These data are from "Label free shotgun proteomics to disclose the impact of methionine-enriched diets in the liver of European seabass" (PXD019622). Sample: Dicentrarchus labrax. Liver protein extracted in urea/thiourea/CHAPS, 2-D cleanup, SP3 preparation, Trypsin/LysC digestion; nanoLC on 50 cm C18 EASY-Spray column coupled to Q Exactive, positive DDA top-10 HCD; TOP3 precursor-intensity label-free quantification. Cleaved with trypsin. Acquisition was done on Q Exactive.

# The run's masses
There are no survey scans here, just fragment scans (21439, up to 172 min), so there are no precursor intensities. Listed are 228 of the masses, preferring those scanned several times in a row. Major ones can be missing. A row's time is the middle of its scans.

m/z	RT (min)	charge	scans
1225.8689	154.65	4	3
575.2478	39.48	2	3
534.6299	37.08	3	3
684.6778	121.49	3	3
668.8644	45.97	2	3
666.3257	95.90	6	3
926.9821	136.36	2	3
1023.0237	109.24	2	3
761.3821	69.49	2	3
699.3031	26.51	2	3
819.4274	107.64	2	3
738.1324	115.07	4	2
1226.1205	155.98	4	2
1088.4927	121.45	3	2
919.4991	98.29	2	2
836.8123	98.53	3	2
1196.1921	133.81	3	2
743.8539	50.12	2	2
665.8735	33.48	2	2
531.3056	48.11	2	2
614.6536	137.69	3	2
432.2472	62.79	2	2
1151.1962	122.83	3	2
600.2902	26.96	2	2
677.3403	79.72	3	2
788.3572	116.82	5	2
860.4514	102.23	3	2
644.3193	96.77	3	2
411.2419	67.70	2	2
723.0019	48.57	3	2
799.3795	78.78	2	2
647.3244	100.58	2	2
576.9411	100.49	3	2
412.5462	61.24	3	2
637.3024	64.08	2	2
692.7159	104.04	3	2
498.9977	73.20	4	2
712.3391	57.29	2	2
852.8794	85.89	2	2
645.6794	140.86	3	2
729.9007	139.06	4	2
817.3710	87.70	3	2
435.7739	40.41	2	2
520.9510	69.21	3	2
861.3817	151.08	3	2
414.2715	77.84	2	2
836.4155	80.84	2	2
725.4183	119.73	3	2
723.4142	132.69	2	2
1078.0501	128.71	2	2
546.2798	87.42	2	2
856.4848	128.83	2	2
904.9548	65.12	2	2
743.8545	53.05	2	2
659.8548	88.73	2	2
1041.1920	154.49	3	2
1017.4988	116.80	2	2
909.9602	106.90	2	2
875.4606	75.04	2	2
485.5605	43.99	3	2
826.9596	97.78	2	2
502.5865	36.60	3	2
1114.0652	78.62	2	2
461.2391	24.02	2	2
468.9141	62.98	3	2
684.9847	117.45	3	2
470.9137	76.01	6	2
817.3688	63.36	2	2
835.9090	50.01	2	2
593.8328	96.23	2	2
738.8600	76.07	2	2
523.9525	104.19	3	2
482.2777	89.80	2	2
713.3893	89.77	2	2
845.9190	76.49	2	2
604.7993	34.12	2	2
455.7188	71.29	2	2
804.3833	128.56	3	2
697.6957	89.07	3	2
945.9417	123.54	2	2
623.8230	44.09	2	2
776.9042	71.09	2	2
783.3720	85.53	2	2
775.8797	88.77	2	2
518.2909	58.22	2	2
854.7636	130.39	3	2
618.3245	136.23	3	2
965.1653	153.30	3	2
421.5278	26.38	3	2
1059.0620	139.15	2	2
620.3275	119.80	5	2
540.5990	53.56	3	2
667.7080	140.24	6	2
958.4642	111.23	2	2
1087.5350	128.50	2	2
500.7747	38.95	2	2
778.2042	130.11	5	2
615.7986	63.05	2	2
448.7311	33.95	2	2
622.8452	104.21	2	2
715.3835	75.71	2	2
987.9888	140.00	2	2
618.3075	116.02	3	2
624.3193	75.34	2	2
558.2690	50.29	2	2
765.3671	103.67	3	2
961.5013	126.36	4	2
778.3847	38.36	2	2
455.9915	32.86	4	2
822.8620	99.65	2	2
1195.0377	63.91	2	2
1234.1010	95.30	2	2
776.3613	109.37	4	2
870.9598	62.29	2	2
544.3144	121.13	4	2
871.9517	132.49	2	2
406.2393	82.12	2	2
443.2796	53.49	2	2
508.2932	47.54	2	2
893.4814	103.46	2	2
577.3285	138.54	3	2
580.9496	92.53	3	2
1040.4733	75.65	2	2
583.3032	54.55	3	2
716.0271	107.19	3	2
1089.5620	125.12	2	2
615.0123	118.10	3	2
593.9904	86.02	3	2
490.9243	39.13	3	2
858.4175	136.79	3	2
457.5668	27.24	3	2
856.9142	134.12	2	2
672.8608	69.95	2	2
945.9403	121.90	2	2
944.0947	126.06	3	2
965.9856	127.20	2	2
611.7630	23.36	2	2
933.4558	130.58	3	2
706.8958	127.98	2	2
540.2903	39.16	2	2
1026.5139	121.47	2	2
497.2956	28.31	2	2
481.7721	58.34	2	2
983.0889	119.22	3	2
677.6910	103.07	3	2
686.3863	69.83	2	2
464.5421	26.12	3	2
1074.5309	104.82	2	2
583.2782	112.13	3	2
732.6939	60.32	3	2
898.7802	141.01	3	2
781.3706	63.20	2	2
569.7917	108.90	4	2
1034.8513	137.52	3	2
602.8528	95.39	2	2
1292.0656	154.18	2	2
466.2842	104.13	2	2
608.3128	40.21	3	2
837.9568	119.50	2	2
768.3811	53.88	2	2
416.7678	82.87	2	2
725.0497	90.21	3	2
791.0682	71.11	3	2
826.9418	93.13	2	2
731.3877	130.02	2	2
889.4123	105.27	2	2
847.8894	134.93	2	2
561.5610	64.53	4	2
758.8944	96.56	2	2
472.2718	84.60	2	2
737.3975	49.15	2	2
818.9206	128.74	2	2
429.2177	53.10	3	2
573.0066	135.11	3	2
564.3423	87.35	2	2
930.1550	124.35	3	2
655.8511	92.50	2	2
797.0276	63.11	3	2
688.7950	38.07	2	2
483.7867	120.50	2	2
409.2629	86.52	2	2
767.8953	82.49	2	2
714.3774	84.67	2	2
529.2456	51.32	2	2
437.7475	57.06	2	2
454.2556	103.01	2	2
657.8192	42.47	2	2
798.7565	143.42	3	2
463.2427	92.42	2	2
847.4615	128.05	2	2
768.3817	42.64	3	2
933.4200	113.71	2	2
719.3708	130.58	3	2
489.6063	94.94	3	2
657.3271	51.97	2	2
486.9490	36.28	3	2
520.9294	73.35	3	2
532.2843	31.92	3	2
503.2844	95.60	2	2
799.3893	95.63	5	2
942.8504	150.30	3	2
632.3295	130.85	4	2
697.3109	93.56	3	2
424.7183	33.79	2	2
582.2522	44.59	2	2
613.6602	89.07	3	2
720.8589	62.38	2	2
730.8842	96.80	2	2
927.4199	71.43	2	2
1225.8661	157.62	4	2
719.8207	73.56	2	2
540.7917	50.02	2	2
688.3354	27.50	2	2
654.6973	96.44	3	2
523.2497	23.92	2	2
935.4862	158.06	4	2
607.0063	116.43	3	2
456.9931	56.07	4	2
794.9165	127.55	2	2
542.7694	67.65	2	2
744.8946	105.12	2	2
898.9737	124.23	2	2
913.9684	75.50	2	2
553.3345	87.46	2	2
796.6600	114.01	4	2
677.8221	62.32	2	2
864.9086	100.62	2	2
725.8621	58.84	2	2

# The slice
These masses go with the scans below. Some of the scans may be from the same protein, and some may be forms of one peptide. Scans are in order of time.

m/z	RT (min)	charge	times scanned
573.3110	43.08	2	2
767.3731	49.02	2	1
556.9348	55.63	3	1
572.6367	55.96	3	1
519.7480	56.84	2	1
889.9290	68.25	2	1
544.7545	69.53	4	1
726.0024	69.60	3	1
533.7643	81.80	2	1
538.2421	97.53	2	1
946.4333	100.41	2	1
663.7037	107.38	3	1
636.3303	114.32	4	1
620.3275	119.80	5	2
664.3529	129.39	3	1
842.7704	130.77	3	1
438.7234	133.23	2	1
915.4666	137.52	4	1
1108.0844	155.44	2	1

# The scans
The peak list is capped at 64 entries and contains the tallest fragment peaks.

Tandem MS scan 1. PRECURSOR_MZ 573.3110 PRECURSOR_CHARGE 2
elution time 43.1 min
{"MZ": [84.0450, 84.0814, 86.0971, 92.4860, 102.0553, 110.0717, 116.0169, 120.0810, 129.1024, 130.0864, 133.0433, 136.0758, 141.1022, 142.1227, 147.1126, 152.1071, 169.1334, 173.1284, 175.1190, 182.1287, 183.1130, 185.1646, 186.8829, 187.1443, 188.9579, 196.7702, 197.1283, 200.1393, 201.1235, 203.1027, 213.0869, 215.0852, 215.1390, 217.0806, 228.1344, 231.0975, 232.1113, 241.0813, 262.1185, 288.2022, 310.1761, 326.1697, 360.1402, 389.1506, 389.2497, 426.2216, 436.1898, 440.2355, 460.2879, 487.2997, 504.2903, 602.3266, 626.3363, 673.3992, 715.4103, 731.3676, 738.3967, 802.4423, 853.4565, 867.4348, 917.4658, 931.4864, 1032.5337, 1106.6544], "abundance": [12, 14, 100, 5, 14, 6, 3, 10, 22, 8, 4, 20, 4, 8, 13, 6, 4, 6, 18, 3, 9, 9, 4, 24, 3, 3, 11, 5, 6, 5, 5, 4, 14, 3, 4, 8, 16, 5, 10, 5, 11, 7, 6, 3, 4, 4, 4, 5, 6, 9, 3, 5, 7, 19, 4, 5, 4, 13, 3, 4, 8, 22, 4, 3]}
Peak identities: {"175.1190": "y1", "288.2022": "y2", "389.2497": "y3", "460.2879": "y4", "673.3992": "y6", "802.4423": "y7", "931.4864": "y8", "1032.5337": "y9", "215.1390": "b2", "197.1283": "b2-18", "326.1697": "b3-18", "187.1443": "a2", "203.1027": "internal TE-28", "213.0869": "internal TE-18", "231.0975": "internal TE", "360.1402": "internal TEE", "84.0450": "immonium E-18", "86.0971": "immonium L/I", "102.0553": "immonium E"}
Best candidate: LTEEVNATLR
Conf.: secure
Protein: Ubiquitin-like modifier-activating enzyme 6 (uba6, A0A8P4KQN2)

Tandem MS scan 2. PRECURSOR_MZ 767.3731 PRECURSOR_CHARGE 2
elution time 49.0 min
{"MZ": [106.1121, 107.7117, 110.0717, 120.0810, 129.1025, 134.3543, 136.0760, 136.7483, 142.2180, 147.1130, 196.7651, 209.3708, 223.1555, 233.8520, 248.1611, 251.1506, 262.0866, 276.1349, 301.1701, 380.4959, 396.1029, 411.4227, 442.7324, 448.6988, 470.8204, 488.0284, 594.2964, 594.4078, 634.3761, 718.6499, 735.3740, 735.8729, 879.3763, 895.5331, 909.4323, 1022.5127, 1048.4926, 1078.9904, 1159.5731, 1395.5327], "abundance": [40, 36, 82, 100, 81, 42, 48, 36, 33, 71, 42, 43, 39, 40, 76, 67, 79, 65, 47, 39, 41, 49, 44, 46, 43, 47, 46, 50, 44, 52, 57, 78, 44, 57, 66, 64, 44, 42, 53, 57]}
Peak identities: {"147.1130": "y1", "248.1611": "y2", "909.4323": "y9", "1022.5127": "y10", "1159.5731": "y11", "262.0866": "b2", "129.1025": "y1-18", "735.3740": "prec-64(2+)", "110.0717": "immonium H", "735.8729": "prec-64(2+) isotope"}
Best candidate: NM[Oxidation]LHITDTGVGMTK
Conf.: probable
Protein: Endoplasmin (A0A8C4HS86)

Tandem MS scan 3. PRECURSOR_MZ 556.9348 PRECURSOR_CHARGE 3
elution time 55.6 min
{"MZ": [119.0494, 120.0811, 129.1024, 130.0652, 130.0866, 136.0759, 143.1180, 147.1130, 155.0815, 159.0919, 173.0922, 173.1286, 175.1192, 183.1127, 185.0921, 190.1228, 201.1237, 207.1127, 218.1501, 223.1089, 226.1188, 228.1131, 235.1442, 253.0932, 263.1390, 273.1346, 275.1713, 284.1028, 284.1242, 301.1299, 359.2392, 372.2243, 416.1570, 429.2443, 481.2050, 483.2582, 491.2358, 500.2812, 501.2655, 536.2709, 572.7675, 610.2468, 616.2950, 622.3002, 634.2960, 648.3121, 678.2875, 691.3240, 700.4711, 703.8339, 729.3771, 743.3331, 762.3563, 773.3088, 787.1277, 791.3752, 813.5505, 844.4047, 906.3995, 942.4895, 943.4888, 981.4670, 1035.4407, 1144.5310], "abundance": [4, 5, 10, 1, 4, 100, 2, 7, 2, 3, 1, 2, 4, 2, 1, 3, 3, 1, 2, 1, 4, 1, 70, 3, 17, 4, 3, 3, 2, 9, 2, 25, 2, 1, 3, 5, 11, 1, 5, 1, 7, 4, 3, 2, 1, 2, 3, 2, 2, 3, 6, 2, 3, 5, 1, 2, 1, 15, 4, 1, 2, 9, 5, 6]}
Peak identities: {"147.1130": "y1", "218.1501": "y2", "275.1713": "y3", "372.2243": "y4", "501.2655": "y5", "616.2950": "y6", "729.3771": "y7", "844.4047": "y8", "981.4670": "y9", "491.2358": "y9(2+)", "1144.5310": "y10", "572.7675": "y10(2+)", "622.3002": "y11(2+)", "703.8339": "y12(2+)", "263.1390": "b2", "129.1024": "y1-18", "130.0866": "y1-17", "201.1237": "y2-17", "483.2582": "y5-18", "235.1442": "a2", "155.0815": "internal PG", "226.1188": "internal PGA", "253.0932": "internal HD", "273.1346": "internal YH-28", "284.1242": "internal EPG", "301.1299": "internal YH", "416.1570": "internal YHD", "481.2050": "internal HDLD", "136.0759": "immonium Y"}
Best candidate: YVYVYHDLDEPGAK
Conf.: secure
Protein: DNA helicase (XRCC6, E6ZGL6)

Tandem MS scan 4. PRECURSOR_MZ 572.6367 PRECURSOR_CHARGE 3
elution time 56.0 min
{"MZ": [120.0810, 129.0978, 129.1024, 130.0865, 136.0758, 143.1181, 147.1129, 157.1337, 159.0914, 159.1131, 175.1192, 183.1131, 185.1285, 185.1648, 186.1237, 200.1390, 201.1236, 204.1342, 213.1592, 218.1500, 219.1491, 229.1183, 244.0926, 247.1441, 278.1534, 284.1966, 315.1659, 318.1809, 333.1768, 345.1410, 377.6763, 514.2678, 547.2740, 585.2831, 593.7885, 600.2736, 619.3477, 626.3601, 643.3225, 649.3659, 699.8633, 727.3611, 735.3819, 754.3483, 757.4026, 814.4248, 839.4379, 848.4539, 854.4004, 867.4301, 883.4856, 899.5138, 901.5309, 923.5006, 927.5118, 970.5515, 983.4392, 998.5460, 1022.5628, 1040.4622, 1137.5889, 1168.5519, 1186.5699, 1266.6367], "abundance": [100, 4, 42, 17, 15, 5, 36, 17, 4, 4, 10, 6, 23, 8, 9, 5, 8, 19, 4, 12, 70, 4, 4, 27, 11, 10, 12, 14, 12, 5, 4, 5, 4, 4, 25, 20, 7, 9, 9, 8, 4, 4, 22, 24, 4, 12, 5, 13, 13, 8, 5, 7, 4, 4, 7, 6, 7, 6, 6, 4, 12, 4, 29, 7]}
Peak identities: {"147.1129": "y1", "204.1342": "y2", "333.1768": "y3", "547.2740": "y5", "1186.5699": "y10", "593.7885": "y10(2+)", "643.3225": "y11(2+)", "699.8633": "y12(2+)", "735.3819": "y13(2+)", "247.1441": "b2", "318.1809": "b3", "129.1024": "y1-18", "130.0865": "y1-17", "186.1237": "y2-18", "315.1659": "y3-18", "1168.5519": "y10-18", "219.1491": "a2", "157.1337": "internal AL-28", "185.1285": "internal AL", "185.1648": "internal LV-28", "201.1236": "internal EV-28", "213.1592": "internal LV", "229.1183": "internal EV", "284.1966": "internal VAL", "120.0810": "immonium F"}
Best candidate: FVALVPQREEVDEGK
Conf.: secure
Protein: DNA helicase (XRCC6, E6ZGL6)
Looks chimeric with: RDQLLMGLAK, charge 2, m/z 572.83; its peaks: y2 218.1500, b5 626.3601, b6 757.4026, b7 814.4248, b8 927.5118, b9 998.5460

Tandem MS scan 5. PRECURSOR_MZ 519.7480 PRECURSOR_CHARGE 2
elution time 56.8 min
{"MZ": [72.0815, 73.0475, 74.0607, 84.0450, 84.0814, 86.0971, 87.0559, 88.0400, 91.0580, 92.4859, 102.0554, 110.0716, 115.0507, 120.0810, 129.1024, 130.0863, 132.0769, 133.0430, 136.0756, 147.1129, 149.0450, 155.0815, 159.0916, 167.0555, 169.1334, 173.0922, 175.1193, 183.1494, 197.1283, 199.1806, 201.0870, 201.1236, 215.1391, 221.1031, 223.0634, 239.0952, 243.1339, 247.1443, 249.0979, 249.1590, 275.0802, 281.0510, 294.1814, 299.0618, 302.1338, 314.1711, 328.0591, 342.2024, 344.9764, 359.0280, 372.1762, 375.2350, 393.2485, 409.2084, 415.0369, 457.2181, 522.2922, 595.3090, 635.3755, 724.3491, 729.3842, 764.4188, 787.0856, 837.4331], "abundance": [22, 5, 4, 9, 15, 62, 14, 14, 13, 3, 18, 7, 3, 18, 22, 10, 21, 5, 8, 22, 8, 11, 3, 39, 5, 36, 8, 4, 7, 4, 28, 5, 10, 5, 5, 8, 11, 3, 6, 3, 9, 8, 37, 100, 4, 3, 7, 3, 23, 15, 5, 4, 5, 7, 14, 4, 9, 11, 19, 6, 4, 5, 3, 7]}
Peak identities: {"147.1129": "y1", "294.1814": "y2", "393.2485": "y3", "522.2922": "y4", "635.3755": "y5", "764.4188": "y6", "275.0802": "b2", "129.1024": "y1-18", "130.0863": "y1-17", "87.0559": "a1", "342.2024": "internal IEV", "372.1762": "internal EIE", "72.0815": "immonium V", "84.0450": "immonium E-18", "84.0814": "immonium K-17", "86.0971": "immonium L/I", "102.0554": "immonium E", "120.0810": "immonium F", "133.0430": "immonium C(cam)"}
Best candidate: NC[Carbamidomethyl]EIEVFK
Conf.: secure
Protein: Coagulation factor IX (f9b, A0A8P4GRJ5)
Looks chimeric with: AELESVDFK, charge 2, m/z 519.26; its peaks: b2 201.0870, b3 314.1711, y3 409.2084, y5 595.3090, y6 724.3491, y7 837.4331

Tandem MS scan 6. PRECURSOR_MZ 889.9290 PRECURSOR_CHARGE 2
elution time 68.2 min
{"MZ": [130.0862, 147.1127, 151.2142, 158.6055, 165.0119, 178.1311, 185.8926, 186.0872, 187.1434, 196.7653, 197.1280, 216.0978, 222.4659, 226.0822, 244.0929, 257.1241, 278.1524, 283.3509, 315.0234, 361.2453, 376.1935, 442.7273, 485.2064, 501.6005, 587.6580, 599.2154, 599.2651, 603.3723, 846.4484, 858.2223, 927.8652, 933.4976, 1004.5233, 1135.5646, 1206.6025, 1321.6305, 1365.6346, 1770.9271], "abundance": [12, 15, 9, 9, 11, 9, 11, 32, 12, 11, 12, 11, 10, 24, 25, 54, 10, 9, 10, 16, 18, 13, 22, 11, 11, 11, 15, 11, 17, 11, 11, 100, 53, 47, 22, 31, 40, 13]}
Peak identities: {"147.1127": "y1", "361.2453": "y3", "603.3723": "y5", "846.4484": "y7", "933.4976": "y8", "1004.5233": "y9", "1135.5646": "y10", "1206.6025": "y11", "1321.6305": "y12", "130.0862": "y1-17", "197.1280": "b2-18", "187.1434": "a2", "216.0978": "internal TN", "226.0822": "internal NE-18", "244.0929": "internal NE"}
Best candidate: LTNEDAMASNEELTIK
Conf.: secure
Protein: Endoplasmin (A0A8C4HS86)

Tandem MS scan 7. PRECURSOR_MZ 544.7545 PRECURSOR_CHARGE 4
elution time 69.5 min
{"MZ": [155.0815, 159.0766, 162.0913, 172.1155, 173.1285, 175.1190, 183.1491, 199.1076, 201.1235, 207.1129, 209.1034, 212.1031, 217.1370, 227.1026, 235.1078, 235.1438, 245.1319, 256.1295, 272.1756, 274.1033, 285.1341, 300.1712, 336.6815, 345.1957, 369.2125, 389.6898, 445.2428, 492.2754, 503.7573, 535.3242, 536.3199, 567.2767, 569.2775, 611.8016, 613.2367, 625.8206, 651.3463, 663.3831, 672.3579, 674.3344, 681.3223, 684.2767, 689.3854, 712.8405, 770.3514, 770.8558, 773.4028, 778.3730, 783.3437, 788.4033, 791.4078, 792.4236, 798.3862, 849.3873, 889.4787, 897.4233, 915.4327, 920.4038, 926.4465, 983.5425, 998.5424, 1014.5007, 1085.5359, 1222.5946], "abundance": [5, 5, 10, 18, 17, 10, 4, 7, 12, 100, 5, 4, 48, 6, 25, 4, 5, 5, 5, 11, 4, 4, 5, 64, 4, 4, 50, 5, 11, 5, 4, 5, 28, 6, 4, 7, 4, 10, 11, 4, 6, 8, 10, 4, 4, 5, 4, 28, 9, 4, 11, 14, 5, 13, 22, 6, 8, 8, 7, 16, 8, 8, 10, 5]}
Peak identities: {"567.2767": "y4", "681.3223": "y5", "778.3730": "y6", "389.6898": "y6(2+)", "915.4327": "y7", "1014.5007": "y8", "1085.5359": "y9", "1222.5946": "y10", "611.8016": "y10(2+)", "712.8405": "y12(2+)", "770.3514": "y13(2+)", "849.3873": "y15(2+)", "235.1078": "b2", "897.4233": "y7-18", "207.1129": "a2", "274.1033": "internal SAD", "770.8558": "y13(2+) isotope"}
Best candidate: SFMISADMAHAVHPNYQEK
Conf.: secure
Protein: Aspartyl aminopeptidase (dnpep, A0A8C4I9X2)
Looks chimeric with: LSPEQFQLK, charge 2, m/z 545.30; its peaks: b2 201.1235, y4 535.3242, y5 663.3831, y6 792.4236, y7 889.4787

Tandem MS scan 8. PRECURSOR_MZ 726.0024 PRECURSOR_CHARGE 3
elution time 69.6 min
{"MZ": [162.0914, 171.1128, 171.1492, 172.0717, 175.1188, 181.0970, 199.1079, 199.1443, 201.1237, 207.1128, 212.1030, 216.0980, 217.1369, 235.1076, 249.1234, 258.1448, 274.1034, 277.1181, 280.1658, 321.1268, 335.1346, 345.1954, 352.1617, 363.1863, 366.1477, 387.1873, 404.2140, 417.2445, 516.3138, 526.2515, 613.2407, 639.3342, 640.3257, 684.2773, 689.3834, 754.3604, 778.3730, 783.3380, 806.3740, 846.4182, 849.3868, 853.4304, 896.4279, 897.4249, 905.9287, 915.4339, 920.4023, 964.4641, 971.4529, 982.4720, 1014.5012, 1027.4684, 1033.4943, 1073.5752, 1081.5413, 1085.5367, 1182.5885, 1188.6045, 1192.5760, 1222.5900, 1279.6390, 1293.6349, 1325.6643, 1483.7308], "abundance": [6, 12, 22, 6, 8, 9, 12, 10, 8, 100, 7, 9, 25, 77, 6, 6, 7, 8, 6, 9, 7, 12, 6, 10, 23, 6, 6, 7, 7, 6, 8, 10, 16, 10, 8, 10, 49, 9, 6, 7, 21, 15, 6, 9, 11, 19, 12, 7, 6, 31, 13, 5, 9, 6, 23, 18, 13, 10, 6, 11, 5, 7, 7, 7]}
The same neutral mass as scan 7, in a different charge state and at about the same time. The peaks in common include scan 7's b2, y6, y7, y8, y9, y10 and y15(2+).
Peak identities: {"404.2140": "y3", "778.3730": "y6", "915.4339": "y7", "1014.5012": "y8", "1085.5367": "y9", "1222.5900": "y10", "1293.6349": "y11", "849.3868": "y15(2+)", "905.9287": "y16(2+)", "971.4529": "y17(2+)", "235.1076": "b2", "366.1477": "b3", "258.1448": "y2-18", "387.1873": "y3-17", "897.4249": "y7-18", "207.1128": "a2", "171.1128": "internal AV", "201.1237": "internal IS", "212.1030": "internal PN", "274.1034": "internal SAD"}
Best candidate: SFMISADMAHAVHPNYQEK
Conf.: secure
Protein: Aspartyl aminopeptidase (dnpep, A0A8C4I9X2)
Looks chimeric with: GNPTVEVDLYTDK, charge 2, m/z 725.86; its peaks: b2 172.0717, y3 363.1863, y4 526.2515, y5 639.3342, y6 754.3604, y7 853.4304, y8 982.4720, y9 1081.5413, y10 1182.5885, y11 1279.6390

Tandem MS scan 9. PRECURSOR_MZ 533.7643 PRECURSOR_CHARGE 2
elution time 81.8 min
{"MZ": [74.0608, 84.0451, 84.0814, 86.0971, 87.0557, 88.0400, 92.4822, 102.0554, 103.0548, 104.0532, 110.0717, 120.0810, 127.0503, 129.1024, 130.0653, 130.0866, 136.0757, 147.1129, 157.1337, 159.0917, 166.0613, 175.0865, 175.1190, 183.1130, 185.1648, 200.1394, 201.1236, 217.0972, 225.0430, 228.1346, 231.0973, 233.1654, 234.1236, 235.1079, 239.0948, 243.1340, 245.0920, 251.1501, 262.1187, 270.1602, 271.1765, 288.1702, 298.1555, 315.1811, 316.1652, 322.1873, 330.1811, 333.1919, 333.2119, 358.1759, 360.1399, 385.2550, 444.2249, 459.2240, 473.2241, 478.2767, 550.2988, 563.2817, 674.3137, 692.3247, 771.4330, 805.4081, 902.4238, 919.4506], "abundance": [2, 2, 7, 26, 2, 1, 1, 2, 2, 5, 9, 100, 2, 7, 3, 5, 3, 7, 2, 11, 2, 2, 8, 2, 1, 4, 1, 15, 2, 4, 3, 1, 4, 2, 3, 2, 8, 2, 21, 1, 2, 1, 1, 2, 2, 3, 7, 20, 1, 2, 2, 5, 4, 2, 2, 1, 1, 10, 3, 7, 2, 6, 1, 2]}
Peak identities: {"147.1129": "y1", "333.1919": "y2", "563.2817": "y4", "692.3247": "y5", "805.4081": "y6", "919.4506": "y7", "262.1187": "b2", "129.1024": "y1-18", "130.0866": "y1-17", "315.1811": "y2-18", "316.1652": "y2-17", "444.2249": "y3-18", "674.3137": "y5-18", "902.4238": "y7-17", "245.0920": "b2-17", "358.1759": "b3-17", "234.1236": "a2", "200.1394": "internal NL-28", "228.1346": "internal NL", "231.0973": "internal ET", "243.1340": "internal LE", "360.1399": "internal ETE", "473.2241": "internal LETE", "74.0608": "immonium T", "84.0451": "immonium E-18", "84.0814": "immonium K-17", "86.0971": "immonium L/I", "87.0557": "immonium N", "102.0554": "immonium E", "120.0810": "immonium F", "159.0917": "immonium W"}
Best candidate: FNLETEWK
Conf.: secure
Protein: Dynamin-like GTPase OPA1, mitochondrial (opa1, A0A8C4FBA7)

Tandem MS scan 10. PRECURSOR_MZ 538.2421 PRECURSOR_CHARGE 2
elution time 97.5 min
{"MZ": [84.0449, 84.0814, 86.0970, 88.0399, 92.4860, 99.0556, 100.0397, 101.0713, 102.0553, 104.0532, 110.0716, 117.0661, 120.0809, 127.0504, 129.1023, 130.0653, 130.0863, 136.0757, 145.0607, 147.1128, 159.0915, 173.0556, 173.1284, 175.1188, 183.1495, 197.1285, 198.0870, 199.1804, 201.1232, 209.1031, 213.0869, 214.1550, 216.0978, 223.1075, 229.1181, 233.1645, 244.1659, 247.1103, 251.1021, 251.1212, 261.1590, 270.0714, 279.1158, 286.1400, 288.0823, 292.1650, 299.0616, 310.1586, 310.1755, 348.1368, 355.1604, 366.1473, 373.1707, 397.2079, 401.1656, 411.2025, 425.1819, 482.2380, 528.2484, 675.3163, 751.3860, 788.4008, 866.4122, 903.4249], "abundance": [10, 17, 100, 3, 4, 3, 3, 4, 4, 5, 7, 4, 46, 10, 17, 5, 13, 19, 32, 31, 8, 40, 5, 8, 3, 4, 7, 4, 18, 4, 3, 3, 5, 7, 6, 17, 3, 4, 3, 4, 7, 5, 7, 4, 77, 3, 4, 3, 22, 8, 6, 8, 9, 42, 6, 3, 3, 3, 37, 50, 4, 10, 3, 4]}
Peak identities: {"147.1128": "y1", "310.1755": "y2", "397.2079": "y3", "528.2484": "y4", "675.3163": "y5", "788.4008": "y6", "903.4249": "y7", "173.0556": "b2", "288.0823": "b3", "401.1656": "b4", "129.1023": "y1-18", "130.0863": "y1-17", "292.1650": "y2-18", "270.0714": "b3-18", "88.0399": "a1", "145.0607": "a2", "373.1707": "a4", "201.1232": "internal DL-28", "223.1075": "internal SY-28", "229.1181": "internal DL", "233.1645": "internal LF-28", "251.1021": "internal SY", "251.1212": "internal FM-28", "261.1590": "internal LF", "279.1158": "internal FM", "286.1400": "internal GDL", "348.1368": "internal FMS-18", "366.1473": "internal FMS", "84.0814": "immonium K-17", "86.0970": "immonium L/I", "104.0532": "immonium M", "120.0809": "immonium F", "136.0757": "immonium Y"}
Best candidate: DGDLFMSYK
Conf.: secure
Protein: 5'-nucleotidase, cytosolic IIb (nt5c2b, A0A8C4IGP8) (or a close relative)

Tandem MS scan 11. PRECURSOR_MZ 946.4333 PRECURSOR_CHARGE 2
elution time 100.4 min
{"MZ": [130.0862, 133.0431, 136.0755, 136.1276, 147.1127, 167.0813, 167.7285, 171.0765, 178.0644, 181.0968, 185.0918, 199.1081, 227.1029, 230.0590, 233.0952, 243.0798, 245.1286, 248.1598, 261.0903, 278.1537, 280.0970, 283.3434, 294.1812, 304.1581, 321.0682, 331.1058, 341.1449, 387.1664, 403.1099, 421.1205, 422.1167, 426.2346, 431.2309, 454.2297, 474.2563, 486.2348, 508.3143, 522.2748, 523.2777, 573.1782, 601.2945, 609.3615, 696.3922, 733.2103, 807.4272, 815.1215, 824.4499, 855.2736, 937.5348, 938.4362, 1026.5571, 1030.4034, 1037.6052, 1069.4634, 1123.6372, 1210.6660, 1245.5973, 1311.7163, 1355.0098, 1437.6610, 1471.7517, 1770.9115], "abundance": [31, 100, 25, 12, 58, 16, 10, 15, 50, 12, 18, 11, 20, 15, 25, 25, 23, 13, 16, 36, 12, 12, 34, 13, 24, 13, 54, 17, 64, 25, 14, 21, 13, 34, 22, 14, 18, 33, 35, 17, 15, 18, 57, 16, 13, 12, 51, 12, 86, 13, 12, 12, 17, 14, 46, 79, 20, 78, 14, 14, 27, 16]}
Peak identities: {"147.1127": "y1", "294.1812": "y2", "508.3143": "y4", "609.3615": "y5", "696.3922": "y6", "824.4499": "y7", "937.5348": "y8", "1123.6372": "y10", "1210.6660": "y11", "1311.7163": "y12", "1471.7517": "y13", "261.0903": "b2", "421.1205": "b3", "130.0862": "y1-17", "807.4272": "y7-17", "243.0798": "b2-18", "403.1099": "b3-18", "233.0952": "a2", "321.0682": "internal C[Carbamidomethyl]C[Carbamidomethyl]", "422.1167": "internal C[Carbamidomethyl]C[Carbamidomethyl]T", "133.0431": "immonium C(cam)"}
Best candidate: EMC[Carbamidomethyl]C[Carbamidomethyl]TSSVLQSTTLFK
Conf.: secure
Protein: Aspartyl aminopeptidase (dnpep, A0A8C4I9X2)

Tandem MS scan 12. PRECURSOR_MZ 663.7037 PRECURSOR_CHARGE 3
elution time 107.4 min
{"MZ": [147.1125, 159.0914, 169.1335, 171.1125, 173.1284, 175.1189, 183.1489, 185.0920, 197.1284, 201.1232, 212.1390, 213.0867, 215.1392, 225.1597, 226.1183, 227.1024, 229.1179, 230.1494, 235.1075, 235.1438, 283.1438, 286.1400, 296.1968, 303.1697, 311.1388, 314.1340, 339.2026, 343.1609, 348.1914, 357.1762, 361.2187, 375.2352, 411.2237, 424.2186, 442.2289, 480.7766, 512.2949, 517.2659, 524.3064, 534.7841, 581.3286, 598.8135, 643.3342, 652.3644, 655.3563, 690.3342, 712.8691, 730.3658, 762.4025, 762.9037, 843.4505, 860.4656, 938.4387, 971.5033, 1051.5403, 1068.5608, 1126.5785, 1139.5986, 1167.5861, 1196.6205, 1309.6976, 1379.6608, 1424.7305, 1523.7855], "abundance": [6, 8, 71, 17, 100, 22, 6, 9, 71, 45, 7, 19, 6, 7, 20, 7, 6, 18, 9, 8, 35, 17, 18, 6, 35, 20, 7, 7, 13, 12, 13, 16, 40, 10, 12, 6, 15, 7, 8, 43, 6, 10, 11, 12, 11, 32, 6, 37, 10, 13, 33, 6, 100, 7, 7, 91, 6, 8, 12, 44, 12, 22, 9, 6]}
Peak identities: {"175.1189": "y1", "375.2352": "y3", "512.2949": "y4", "643.3342": "y5", "730.3658": "y6", "843.4505": "y7", "971.5033": "y8", "1068.5608": "y9", "534.7841": "y9(2+)", "1139.5986": "y10", "1196.6205": "y11", "598.8135": "y11(2+)", "1309.6976": "y12", "655.3563": "y12(2+)", "1424.7305": "y13", "712.8691": "y13(2+)", "1523.7855": "y14", "762.4025": "y14(2+)", "860.4656": "y16(2+)", "171.1125": "b2", "357.1762": "y6-17(2+)", "1051.5403": "y9-17", "226.1183": "internal GAP", "286.1400": "internal DIG", "296.1968": "internal VPV", "339.2026": "internal PQL", "411.2237": "internal PVVD", "524.3064": "internal PVVDI", "581.3286": "internal PVVDIG", "762.9037": "y14(2+) isotope"}
Best candidate: LGVPVVDIGAPQLSMHSIR
Conf.: secure
Protein: Aspartyl aminopeptidase (dnpep, A0A8C4I9X2)

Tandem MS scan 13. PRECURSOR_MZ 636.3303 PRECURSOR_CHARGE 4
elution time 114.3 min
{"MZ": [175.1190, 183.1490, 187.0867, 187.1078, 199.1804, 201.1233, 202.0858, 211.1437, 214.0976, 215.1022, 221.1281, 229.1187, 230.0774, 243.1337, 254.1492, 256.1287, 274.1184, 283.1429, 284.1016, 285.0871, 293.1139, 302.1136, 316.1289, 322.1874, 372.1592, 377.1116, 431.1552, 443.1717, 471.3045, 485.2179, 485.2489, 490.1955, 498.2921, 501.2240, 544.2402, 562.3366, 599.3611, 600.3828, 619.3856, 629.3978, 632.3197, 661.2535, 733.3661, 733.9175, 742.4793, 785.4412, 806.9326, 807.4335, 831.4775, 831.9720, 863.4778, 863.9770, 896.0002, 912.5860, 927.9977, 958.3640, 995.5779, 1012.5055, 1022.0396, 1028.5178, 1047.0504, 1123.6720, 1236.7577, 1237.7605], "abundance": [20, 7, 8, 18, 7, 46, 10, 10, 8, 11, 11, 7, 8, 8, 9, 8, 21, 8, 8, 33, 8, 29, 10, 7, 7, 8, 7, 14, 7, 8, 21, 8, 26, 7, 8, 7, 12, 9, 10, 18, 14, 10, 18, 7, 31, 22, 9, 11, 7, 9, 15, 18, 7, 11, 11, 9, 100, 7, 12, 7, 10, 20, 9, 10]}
Peak identities: {"471.3045": "y4", "599.3611": "y5", "785.4412": "y6", "995.5779": "y8", "498.2921": "y8(2+)", "1123.6720": "y9", "562.3366": "y9(2+)", "1236.7577": "y10", "806.9326": "y13(2+)", "863.4778": "y14(2+)", "927.9977": "y15(2+)", "201.1233": "b2", "831.4775": "y14-64(2+)", "896.0002": "y15-64(2+)", "377.1116": "internal M[Oxidation]ND", "431.1552": "internal DWE", "490.1955": "internal LM[Oxidation]ND", "544.2402": "internal DWEL", "807.4335": "y13(2+) isotope", "831.9720": "y14-64(2+) isotope", "863.9770": "y14(2+) isotope", "1237.7605": "y10 isotope"}
Best candidate: TVWDWELM[Oxidation]NDIKPIWQRPAK
Conf.: secure
Protein: Endoplasmin (A0A8C4HS86)

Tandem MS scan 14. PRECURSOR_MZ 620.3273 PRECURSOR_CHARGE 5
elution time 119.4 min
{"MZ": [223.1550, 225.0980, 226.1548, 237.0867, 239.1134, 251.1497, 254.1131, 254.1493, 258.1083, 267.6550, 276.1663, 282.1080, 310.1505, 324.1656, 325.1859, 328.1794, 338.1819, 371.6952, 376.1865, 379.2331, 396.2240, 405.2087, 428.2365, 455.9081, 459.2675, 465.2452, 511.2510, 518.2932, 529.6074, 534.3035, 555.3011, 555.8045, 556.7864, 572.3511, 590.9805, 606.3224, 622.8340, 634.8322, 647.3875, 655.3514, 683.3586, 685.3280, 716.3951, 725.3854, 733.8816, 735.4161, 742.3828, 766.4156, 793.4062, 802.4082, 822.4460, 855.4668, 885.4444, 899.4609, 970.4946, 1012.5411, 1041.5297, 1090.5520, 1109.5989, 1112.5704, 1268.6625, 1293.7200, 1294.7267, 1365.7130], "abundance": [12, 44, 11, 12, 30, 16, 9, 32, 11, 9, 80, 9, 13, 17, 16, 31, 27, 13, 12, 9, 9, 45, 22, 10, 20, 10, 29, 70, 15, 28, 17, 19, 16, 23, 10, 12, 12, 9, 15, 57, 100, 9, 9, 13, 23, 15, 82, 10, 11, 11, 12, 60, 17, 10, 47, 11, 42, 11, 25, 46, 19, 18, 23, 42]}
Peak identities: {"276.1663": "y2", "405.2087": "y3", "518.2932": "y4", "655.3514": "y5", "328.1794": "y5(2+)", "742.3828": "y6", "371.6952": "y6(2+)", "855.4668": "y7", "428.2365": "y7(2+)", "970.4946": "y8", "324.1656": "y8(3+)", "1041.5297": "y9", "1112.5704": "y10", "556.7864": "y10(2+)", "606.3224": "y11(2+)", "1268.6625": "y12", "634.8322": "y12(2+)", "1365.7130": "y13", "683.3586": "y13(2+)", "455.9081": "y13(3+)", "733.8816": "y14(2+)", "802.4082": "y15(2+)", "793.4062": "y15-18(2+)", "282.1080": "b3-17", "223.1550": "internal HL-28", "225.0980": "internal SH", "239.1134": "internal HT", "251.1497": "internal HL", "254.1493": "internal PGV", "258.1083": "internal AAD", "310.1505": "internal AHT", "325.1859": "internal PGVA", "338.1819": "internal SHL", "376.1865": "internal LFD", "396.2240": "internal PGVAA", "511.2510": "internal PGVAAD", "534.3035": "internal PLVSH", "647.3875": "internal PLVSHL"}
Best candidate: NSPLVSHLSLFDIAHTPGVAADLSHIETR
Conf.: secure
Protein: Malate dehydrogenase (A0A8C4I617)

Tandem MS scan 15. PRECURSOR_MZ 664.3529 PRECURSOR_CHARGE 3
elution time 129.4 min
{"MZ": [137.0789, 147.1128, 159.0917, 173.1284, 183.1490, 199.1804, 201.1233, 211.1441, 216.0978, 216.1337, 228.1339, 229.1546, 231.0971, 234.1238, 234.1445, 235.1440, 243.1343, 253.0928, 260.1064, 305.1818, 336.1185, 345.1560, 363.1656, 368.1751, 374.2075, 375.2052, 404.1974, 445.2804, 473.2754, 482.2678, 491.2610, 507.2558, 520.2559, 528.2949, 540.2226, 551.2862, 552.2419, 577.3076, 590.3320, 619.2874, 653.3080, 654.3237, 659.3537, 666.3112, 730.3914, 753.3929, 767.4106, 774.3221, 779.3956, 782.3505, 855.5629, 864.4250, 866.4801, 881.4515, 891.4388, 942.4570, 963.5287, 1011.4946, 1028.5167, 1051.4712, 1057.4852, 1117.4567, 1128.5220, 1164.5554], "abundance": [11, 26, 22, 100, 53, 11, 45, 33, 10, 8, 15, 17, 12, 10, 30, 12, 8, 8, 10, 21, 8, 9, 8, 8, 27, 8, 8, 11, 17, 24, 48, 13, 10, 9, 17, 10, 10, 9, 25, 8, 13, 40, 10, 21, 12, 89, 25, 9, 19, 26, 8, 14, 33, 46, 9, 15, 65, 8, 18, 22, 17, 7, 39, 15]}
Peak identities: {"147.1128": "y1", "234.1445": "y2", "305.1818": "y3", "491.2610": "y4", "590.3320": "y5", "753.3929": "y6", "866.4801": "y7", "963.5287": "y8", "482.2678": "y8(2+)", "507.2558": "b4", "654.3237": "b5", "767.4106": "b6", "881.4515": "b7", "1028.5167": "b8", "216.1337": "y2-18", "375.2052": "b6-18(2+)", "864.4250": "b7-17", "1011.4946": "b8-17", "183.1490": "internal PI-28", "211.1441": "internal PI", "216.0978": "internal SQ", "228.1339": "internal IN", "345.1560": "internal WAS", "363.1656": "internal SQF", "374.2075": "internal PIY", "473.2754": "internal PIYV", "520.2559": "internal YVWA", "659.3537": "internal PIYVW", "730.3914": "internal PIYVWA", "159.0917": "immonium W"}
Best candidate: KYSQFINFPIYVWASK
Conf.: secure
Protein: Endoplasmin (A0A8C4HS86)

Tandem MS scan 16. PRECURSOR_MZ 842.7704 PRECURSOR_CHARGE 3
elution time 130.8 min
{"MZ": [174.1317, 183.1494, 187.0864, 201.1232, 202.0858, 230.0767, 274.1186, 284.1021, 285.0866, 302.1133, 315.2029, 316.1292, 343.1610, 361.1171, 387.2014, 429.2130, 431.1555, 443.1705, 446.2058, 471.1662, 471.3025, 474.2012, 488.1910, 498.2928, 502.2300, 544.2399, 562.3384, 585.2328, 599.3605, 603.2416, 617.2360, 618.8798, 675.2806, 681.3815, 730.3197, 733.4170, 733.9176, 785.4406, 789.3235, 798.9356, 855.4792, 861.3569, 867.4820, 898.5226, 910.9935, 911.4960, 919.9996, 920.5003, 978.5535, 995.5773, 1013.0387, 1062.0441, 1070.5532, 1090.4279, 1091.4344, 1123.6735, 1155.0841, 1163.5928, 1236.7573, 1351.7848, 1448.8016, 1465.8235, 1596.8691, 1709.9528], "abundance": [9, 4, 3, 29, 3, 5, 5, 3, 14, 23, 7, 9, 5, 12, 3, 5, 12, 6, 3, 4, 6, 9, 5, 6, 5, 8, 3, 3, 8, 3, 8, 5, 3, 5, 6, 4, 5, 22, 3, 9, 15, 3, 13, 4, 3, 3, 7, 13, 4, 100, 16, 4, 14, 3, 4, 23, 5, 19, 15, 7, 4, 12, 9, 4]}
Compared with scan 13, this peptide measures about 16.00 Da lighter. Recurring here: that scan's y4, y5, y6, y8, y8(2+), y9, y9(2+) and y10. Moved by the same mass, divided by the ion's charge: scan 13's y13(2+) to 798.9356, y14(2+) to 855.4792, y15(2+) to 919.9996.
Peak identities: {"315.2029": "y3", "471.3025": "y4", "599.3605": "y5", "785.4406": "y6", "898.5226": "y7", "995.5773": "y8", "498.2928": "y8(2+)", "1123.6735": "y9", "562.3384": "y9(2+)", "1236.7573": "y10", "618.8798": "y10(2+)", "1351.7848": "y11", "1465.8235": "y12", "733.4170": "y12(2+)", "1596.8691": "y13", "798.9356": "y13(2+)", "1709.9528": "y14", "855.4792": "y14(2+)", "919.9996": "y15(2+)", "1013.0387": "y16(2+)", "1070.5532": "y17(2+)", "1163.5928": "y18(2+)", "201.1232": "b2", "387.2014": "b3", "502.2300": "b4", "1155.0841": "b18(2+)", "978.5535": "y8-17", "1448.8016": "y12-17", "910.9935": "y15-18(2+)", "1062.0441": "y17-17(2+)", "230.0767": "internal ND", "274.1186": "internal WD-28", "302.1133": "internal WD", "316.1292": "internal WE", "343.1610": "internal NDI", "361.1171": "internal MND", "429.2130": "internal WEL", "431.1555": "internal DWE", "474.2012": "internal LMND", "488.1910": "internal WDW", "544.2399": "internal DWEL", "617.2360": "internal WDWE", "681.3815": "internal PIWQR", "733.9176": "y12(2+) isotope", "911.4960": "y15-18(2+) isotope", "920.5003": "y15(2+) isotope"}
Best candidate: TVWDWELMNDIKPIWQRPAK
Conf.: secure
Protein: Endoplasmin (A0A8C4HS86)

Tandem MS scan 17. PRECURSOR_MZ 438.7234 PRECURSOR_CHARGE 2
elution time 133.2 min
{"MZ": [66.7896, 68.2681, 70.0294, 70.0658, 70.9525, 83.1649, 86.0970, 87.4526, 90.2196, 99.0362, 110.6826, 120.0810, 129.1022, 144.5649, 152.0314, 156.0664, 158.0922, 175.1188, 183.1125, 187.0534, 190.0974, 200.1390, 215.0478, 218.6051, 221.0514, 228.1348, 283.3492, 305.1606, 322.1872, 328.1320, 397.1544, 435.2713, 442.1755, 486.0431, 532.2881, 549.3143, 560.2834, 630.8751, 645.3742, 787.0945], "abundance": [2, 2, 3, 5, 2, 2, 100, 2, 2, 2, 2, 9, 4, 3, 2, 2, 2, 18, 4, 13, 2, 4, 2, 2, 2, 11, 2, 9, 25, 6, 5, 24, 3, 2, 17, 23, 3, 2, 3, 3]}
Peak identities: {"175.1188": "y1", "322.1872": "y2", "435.2713": "y3", "549.3143": "y4", "215.0478": "b2", "328.1320": "b3", "442.1755": "b4", "158.0922": "y1-17", "305.1606": "y2-17", "532.2881": "y4-17", "645.3742": "y5-17", "187.0534": "a2", "200.1390": "internal LN-28", "228.1348": "internal LN", "86.0970": "immonium L/I", "120.0810": "immonium F"}
Best candidate: C[Pyro-carbamidomethyl]ALNIFR
Conf.: favoured
Protein: 26S proteasome non-ATPase regulatory subunit 2 (A0A8C4GVS0), if the peptide is right

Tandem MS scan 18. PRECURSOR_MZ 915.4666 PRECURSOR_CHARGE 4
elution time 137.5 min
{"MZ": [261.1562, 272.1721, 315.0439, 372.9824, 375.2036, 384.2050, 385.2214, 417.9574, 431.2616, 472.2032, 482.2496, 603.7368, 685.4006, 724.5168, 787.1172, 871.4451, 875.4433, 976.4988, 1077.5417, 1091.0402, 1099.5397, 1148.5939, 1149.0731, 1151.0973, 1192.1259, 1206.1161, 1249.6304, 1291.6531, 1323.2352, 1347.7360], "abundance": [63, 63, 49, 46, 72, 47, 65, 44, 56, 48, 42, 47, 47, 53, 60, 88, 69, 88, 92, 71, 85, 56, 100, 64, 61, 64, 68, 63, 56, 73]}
Peak identities: {"261.1562": "y2", "431.2616": "y4", "875.4433": "y8", "976.4988": "y9", "1077.5417": "y10", "1148.5939": "y11", "1249.6304": "y12", "385.2214": "b3", "1099.5397": "b19(2+)", "1149.0731": "b20(2+)", "1291.6531": "b23(2+)", "1091.0402": "b19-17(2+)", "472.2032": "internal DQVE"}
Best candidate: RLDQVEQELNELRETEGGTVLTATTSELDGINK
Conf.: probable
Protein: Structural maintenance of chromosomes protein (smc3, A0A8C4DIC9)

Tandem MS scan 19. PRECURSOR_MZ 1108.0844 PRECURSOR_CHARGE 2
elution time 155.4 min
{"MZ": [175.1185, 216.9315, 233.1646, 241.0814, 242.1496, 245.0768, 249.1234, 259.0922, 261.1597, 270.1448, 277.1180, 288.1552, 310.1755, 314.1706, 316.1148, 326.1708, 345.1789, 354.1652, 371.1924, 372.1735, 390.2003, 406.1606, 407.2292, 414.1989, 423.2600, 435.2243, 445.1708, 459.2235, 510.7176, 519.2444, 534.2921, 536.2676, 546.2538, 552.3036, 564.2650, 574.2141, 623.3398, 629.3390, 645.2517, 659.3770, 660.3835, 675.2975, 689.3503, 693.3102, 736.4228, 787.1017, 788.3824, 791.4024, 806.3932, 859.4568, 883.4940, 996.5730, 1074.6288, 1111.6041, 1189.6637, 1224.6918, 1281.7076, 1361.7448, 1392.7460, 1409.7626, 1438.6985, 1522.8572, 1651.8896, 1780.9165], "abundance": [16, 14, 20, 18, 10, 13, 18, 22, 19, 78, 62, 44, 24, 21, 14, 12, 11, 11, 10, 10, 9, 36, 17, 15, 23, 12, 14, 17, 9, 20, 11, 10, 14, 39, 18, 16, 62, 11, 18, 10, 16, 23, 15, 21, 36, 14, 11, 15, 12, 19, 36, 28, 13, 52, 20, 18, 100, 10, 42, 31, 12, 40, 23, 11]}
Peak identities: {"310.1755": "y2", "423.2600": "y3", "552.3036": "y4", "623.3398": "y5", "736.4228": "y6", "883.4940": "y7", "996.5730": "y8", "1111.6041": "y9", "1224.6918": "y10", "1281.7076": "y11", "1409.7626": "y12", "1522.8572": "y13", "1651.8896": "y14", "1780.9165": "y15", "288.1552": "b3", "435.2243": "b4", "564.2650": "b5", "693.3102": "b6", "806.3932": "b7", "534.2921": "y4-18", "1392.7460": "y12-17", "270.1448": "b3-18", "546.2538": "b5-18", "675.2975": "b6-18", "788.3824": "b7-18", "407.2292": "a4", "536.2676": "a5", "233.1646": "internal LF-28", "241.0814": "internal EE-18", "242.1496": "internal LQ", "249.1234": "internal FE-28", "259.0922": "internal EE", "261.1597": "internal LF", "277.1180": "internal FE", "314.1706": "internal LAE", "354.1652": "internal EEL-18", "371.1924": "internal ELQ", "372.1735": "internal EEL", "390.2003": "internal LFE", "406.1606": "internal FEE", "414.1989": "internal QGLD", "519.2444": "internal LFEE"}
Best candidate: SSLFEELQGLDIFLAELYK
Conf.: secure
Protein: 5'-nucleotidase, cytosolic IIb (nt5c2b, A0A8C4IGP8)

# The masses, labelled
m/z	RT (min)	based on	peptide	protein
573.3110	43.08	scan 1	LTEEVNATLR	uba6
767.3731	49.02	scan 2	NM[Oxidation]LHITDTGVGMTK	Endoplasmin (A0A8C4HS86)
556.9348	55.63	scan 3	YVYVYHDLDEPGAK	XRCC6
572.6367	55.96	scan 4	FVALVPQREEVDEGK	XRCC6
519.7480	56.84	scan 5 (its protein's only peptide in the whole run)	NC[Carbamidomethyl]EIEVFK	f9b (rests on one peptide)
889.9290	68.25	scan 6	LTNEDAMASNEELTIK	Endoplasmin (A0A8C4HS86)
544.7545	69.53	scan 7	SFMISADMAHAVHPNYQEK	dnpep
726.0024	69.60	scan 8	SFMISADMAHAVHPNYQEK	dnpep
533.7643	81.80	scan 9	FNLETEWK	opa1
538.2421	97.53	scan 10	DGDLFMSYK	nt5c2b (or a close relative)
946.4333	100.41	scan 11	EMC[Carbamidomethyl]C[Carbamidomethyl]TSSVLQSTTLFK	dnpep
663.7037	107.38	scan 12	LGVPVVDIGAPQLSMHSIR	dnpep
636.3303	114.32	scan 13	TVWDWELM[Oxidation]NDIKPIWQRPAK	Endoplasmin (A0A8C4HS86)
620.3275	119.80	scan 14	NSPLVSHLSLFDIAHTPGVAADLSHIETR	Malate dehydrogenase (A0A8C4I617)
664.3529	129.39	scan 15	KYSQFINFPIYVWASK	Endoplasmin (A0A8C4HS86)
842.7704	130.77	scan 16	TVWDWELMNDIKPIWQRPAK	Endoplasmin (A0A8C4HS86)
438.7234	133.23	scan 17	C[Pyro-carbamidomethyl]ALNIFR (uncertain)	26S proteasome non-ATPase regulatory subunit 2 (A0A8C4GVS0), if the peptide is right
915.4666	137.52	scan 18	RLDQVEQELNELRETEGGTVLTATTSELDGINK	smc3
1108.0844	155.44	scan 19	SSLFEELQGLDIFLAELYK	nt5c2b

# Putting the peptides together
- Scans 2, 6, 13, 15 and 16: 4 peptides of Endoplasmin (A0A8C4HS86). These scans cover residues 120-135, 143-156, 270-285 and 332-351 of its 801 residues.
- Scans 3 and 4: 2 peptides of DNA helicase (XRCC6, E6ZGL6). These scans cover residues 113-126 and 422-436 of its 624 residues.
- Scans 7, 8, 11 and 12: 3 peptides of Aspartyl aminopeptidase (dnpep, A0A8C4I9X2). These scans cover residues 370-388 and 455-489 of its 505 residues.
- Scans 10 and 19: 2 peptides of 5'-nucleotidase, cytosolic IIb (nt5c2b, A0A8C4IGP8). These scans cover residues 204-212 and 403-421 of its 595 residues. 1 of the peptides could also come from a close relative.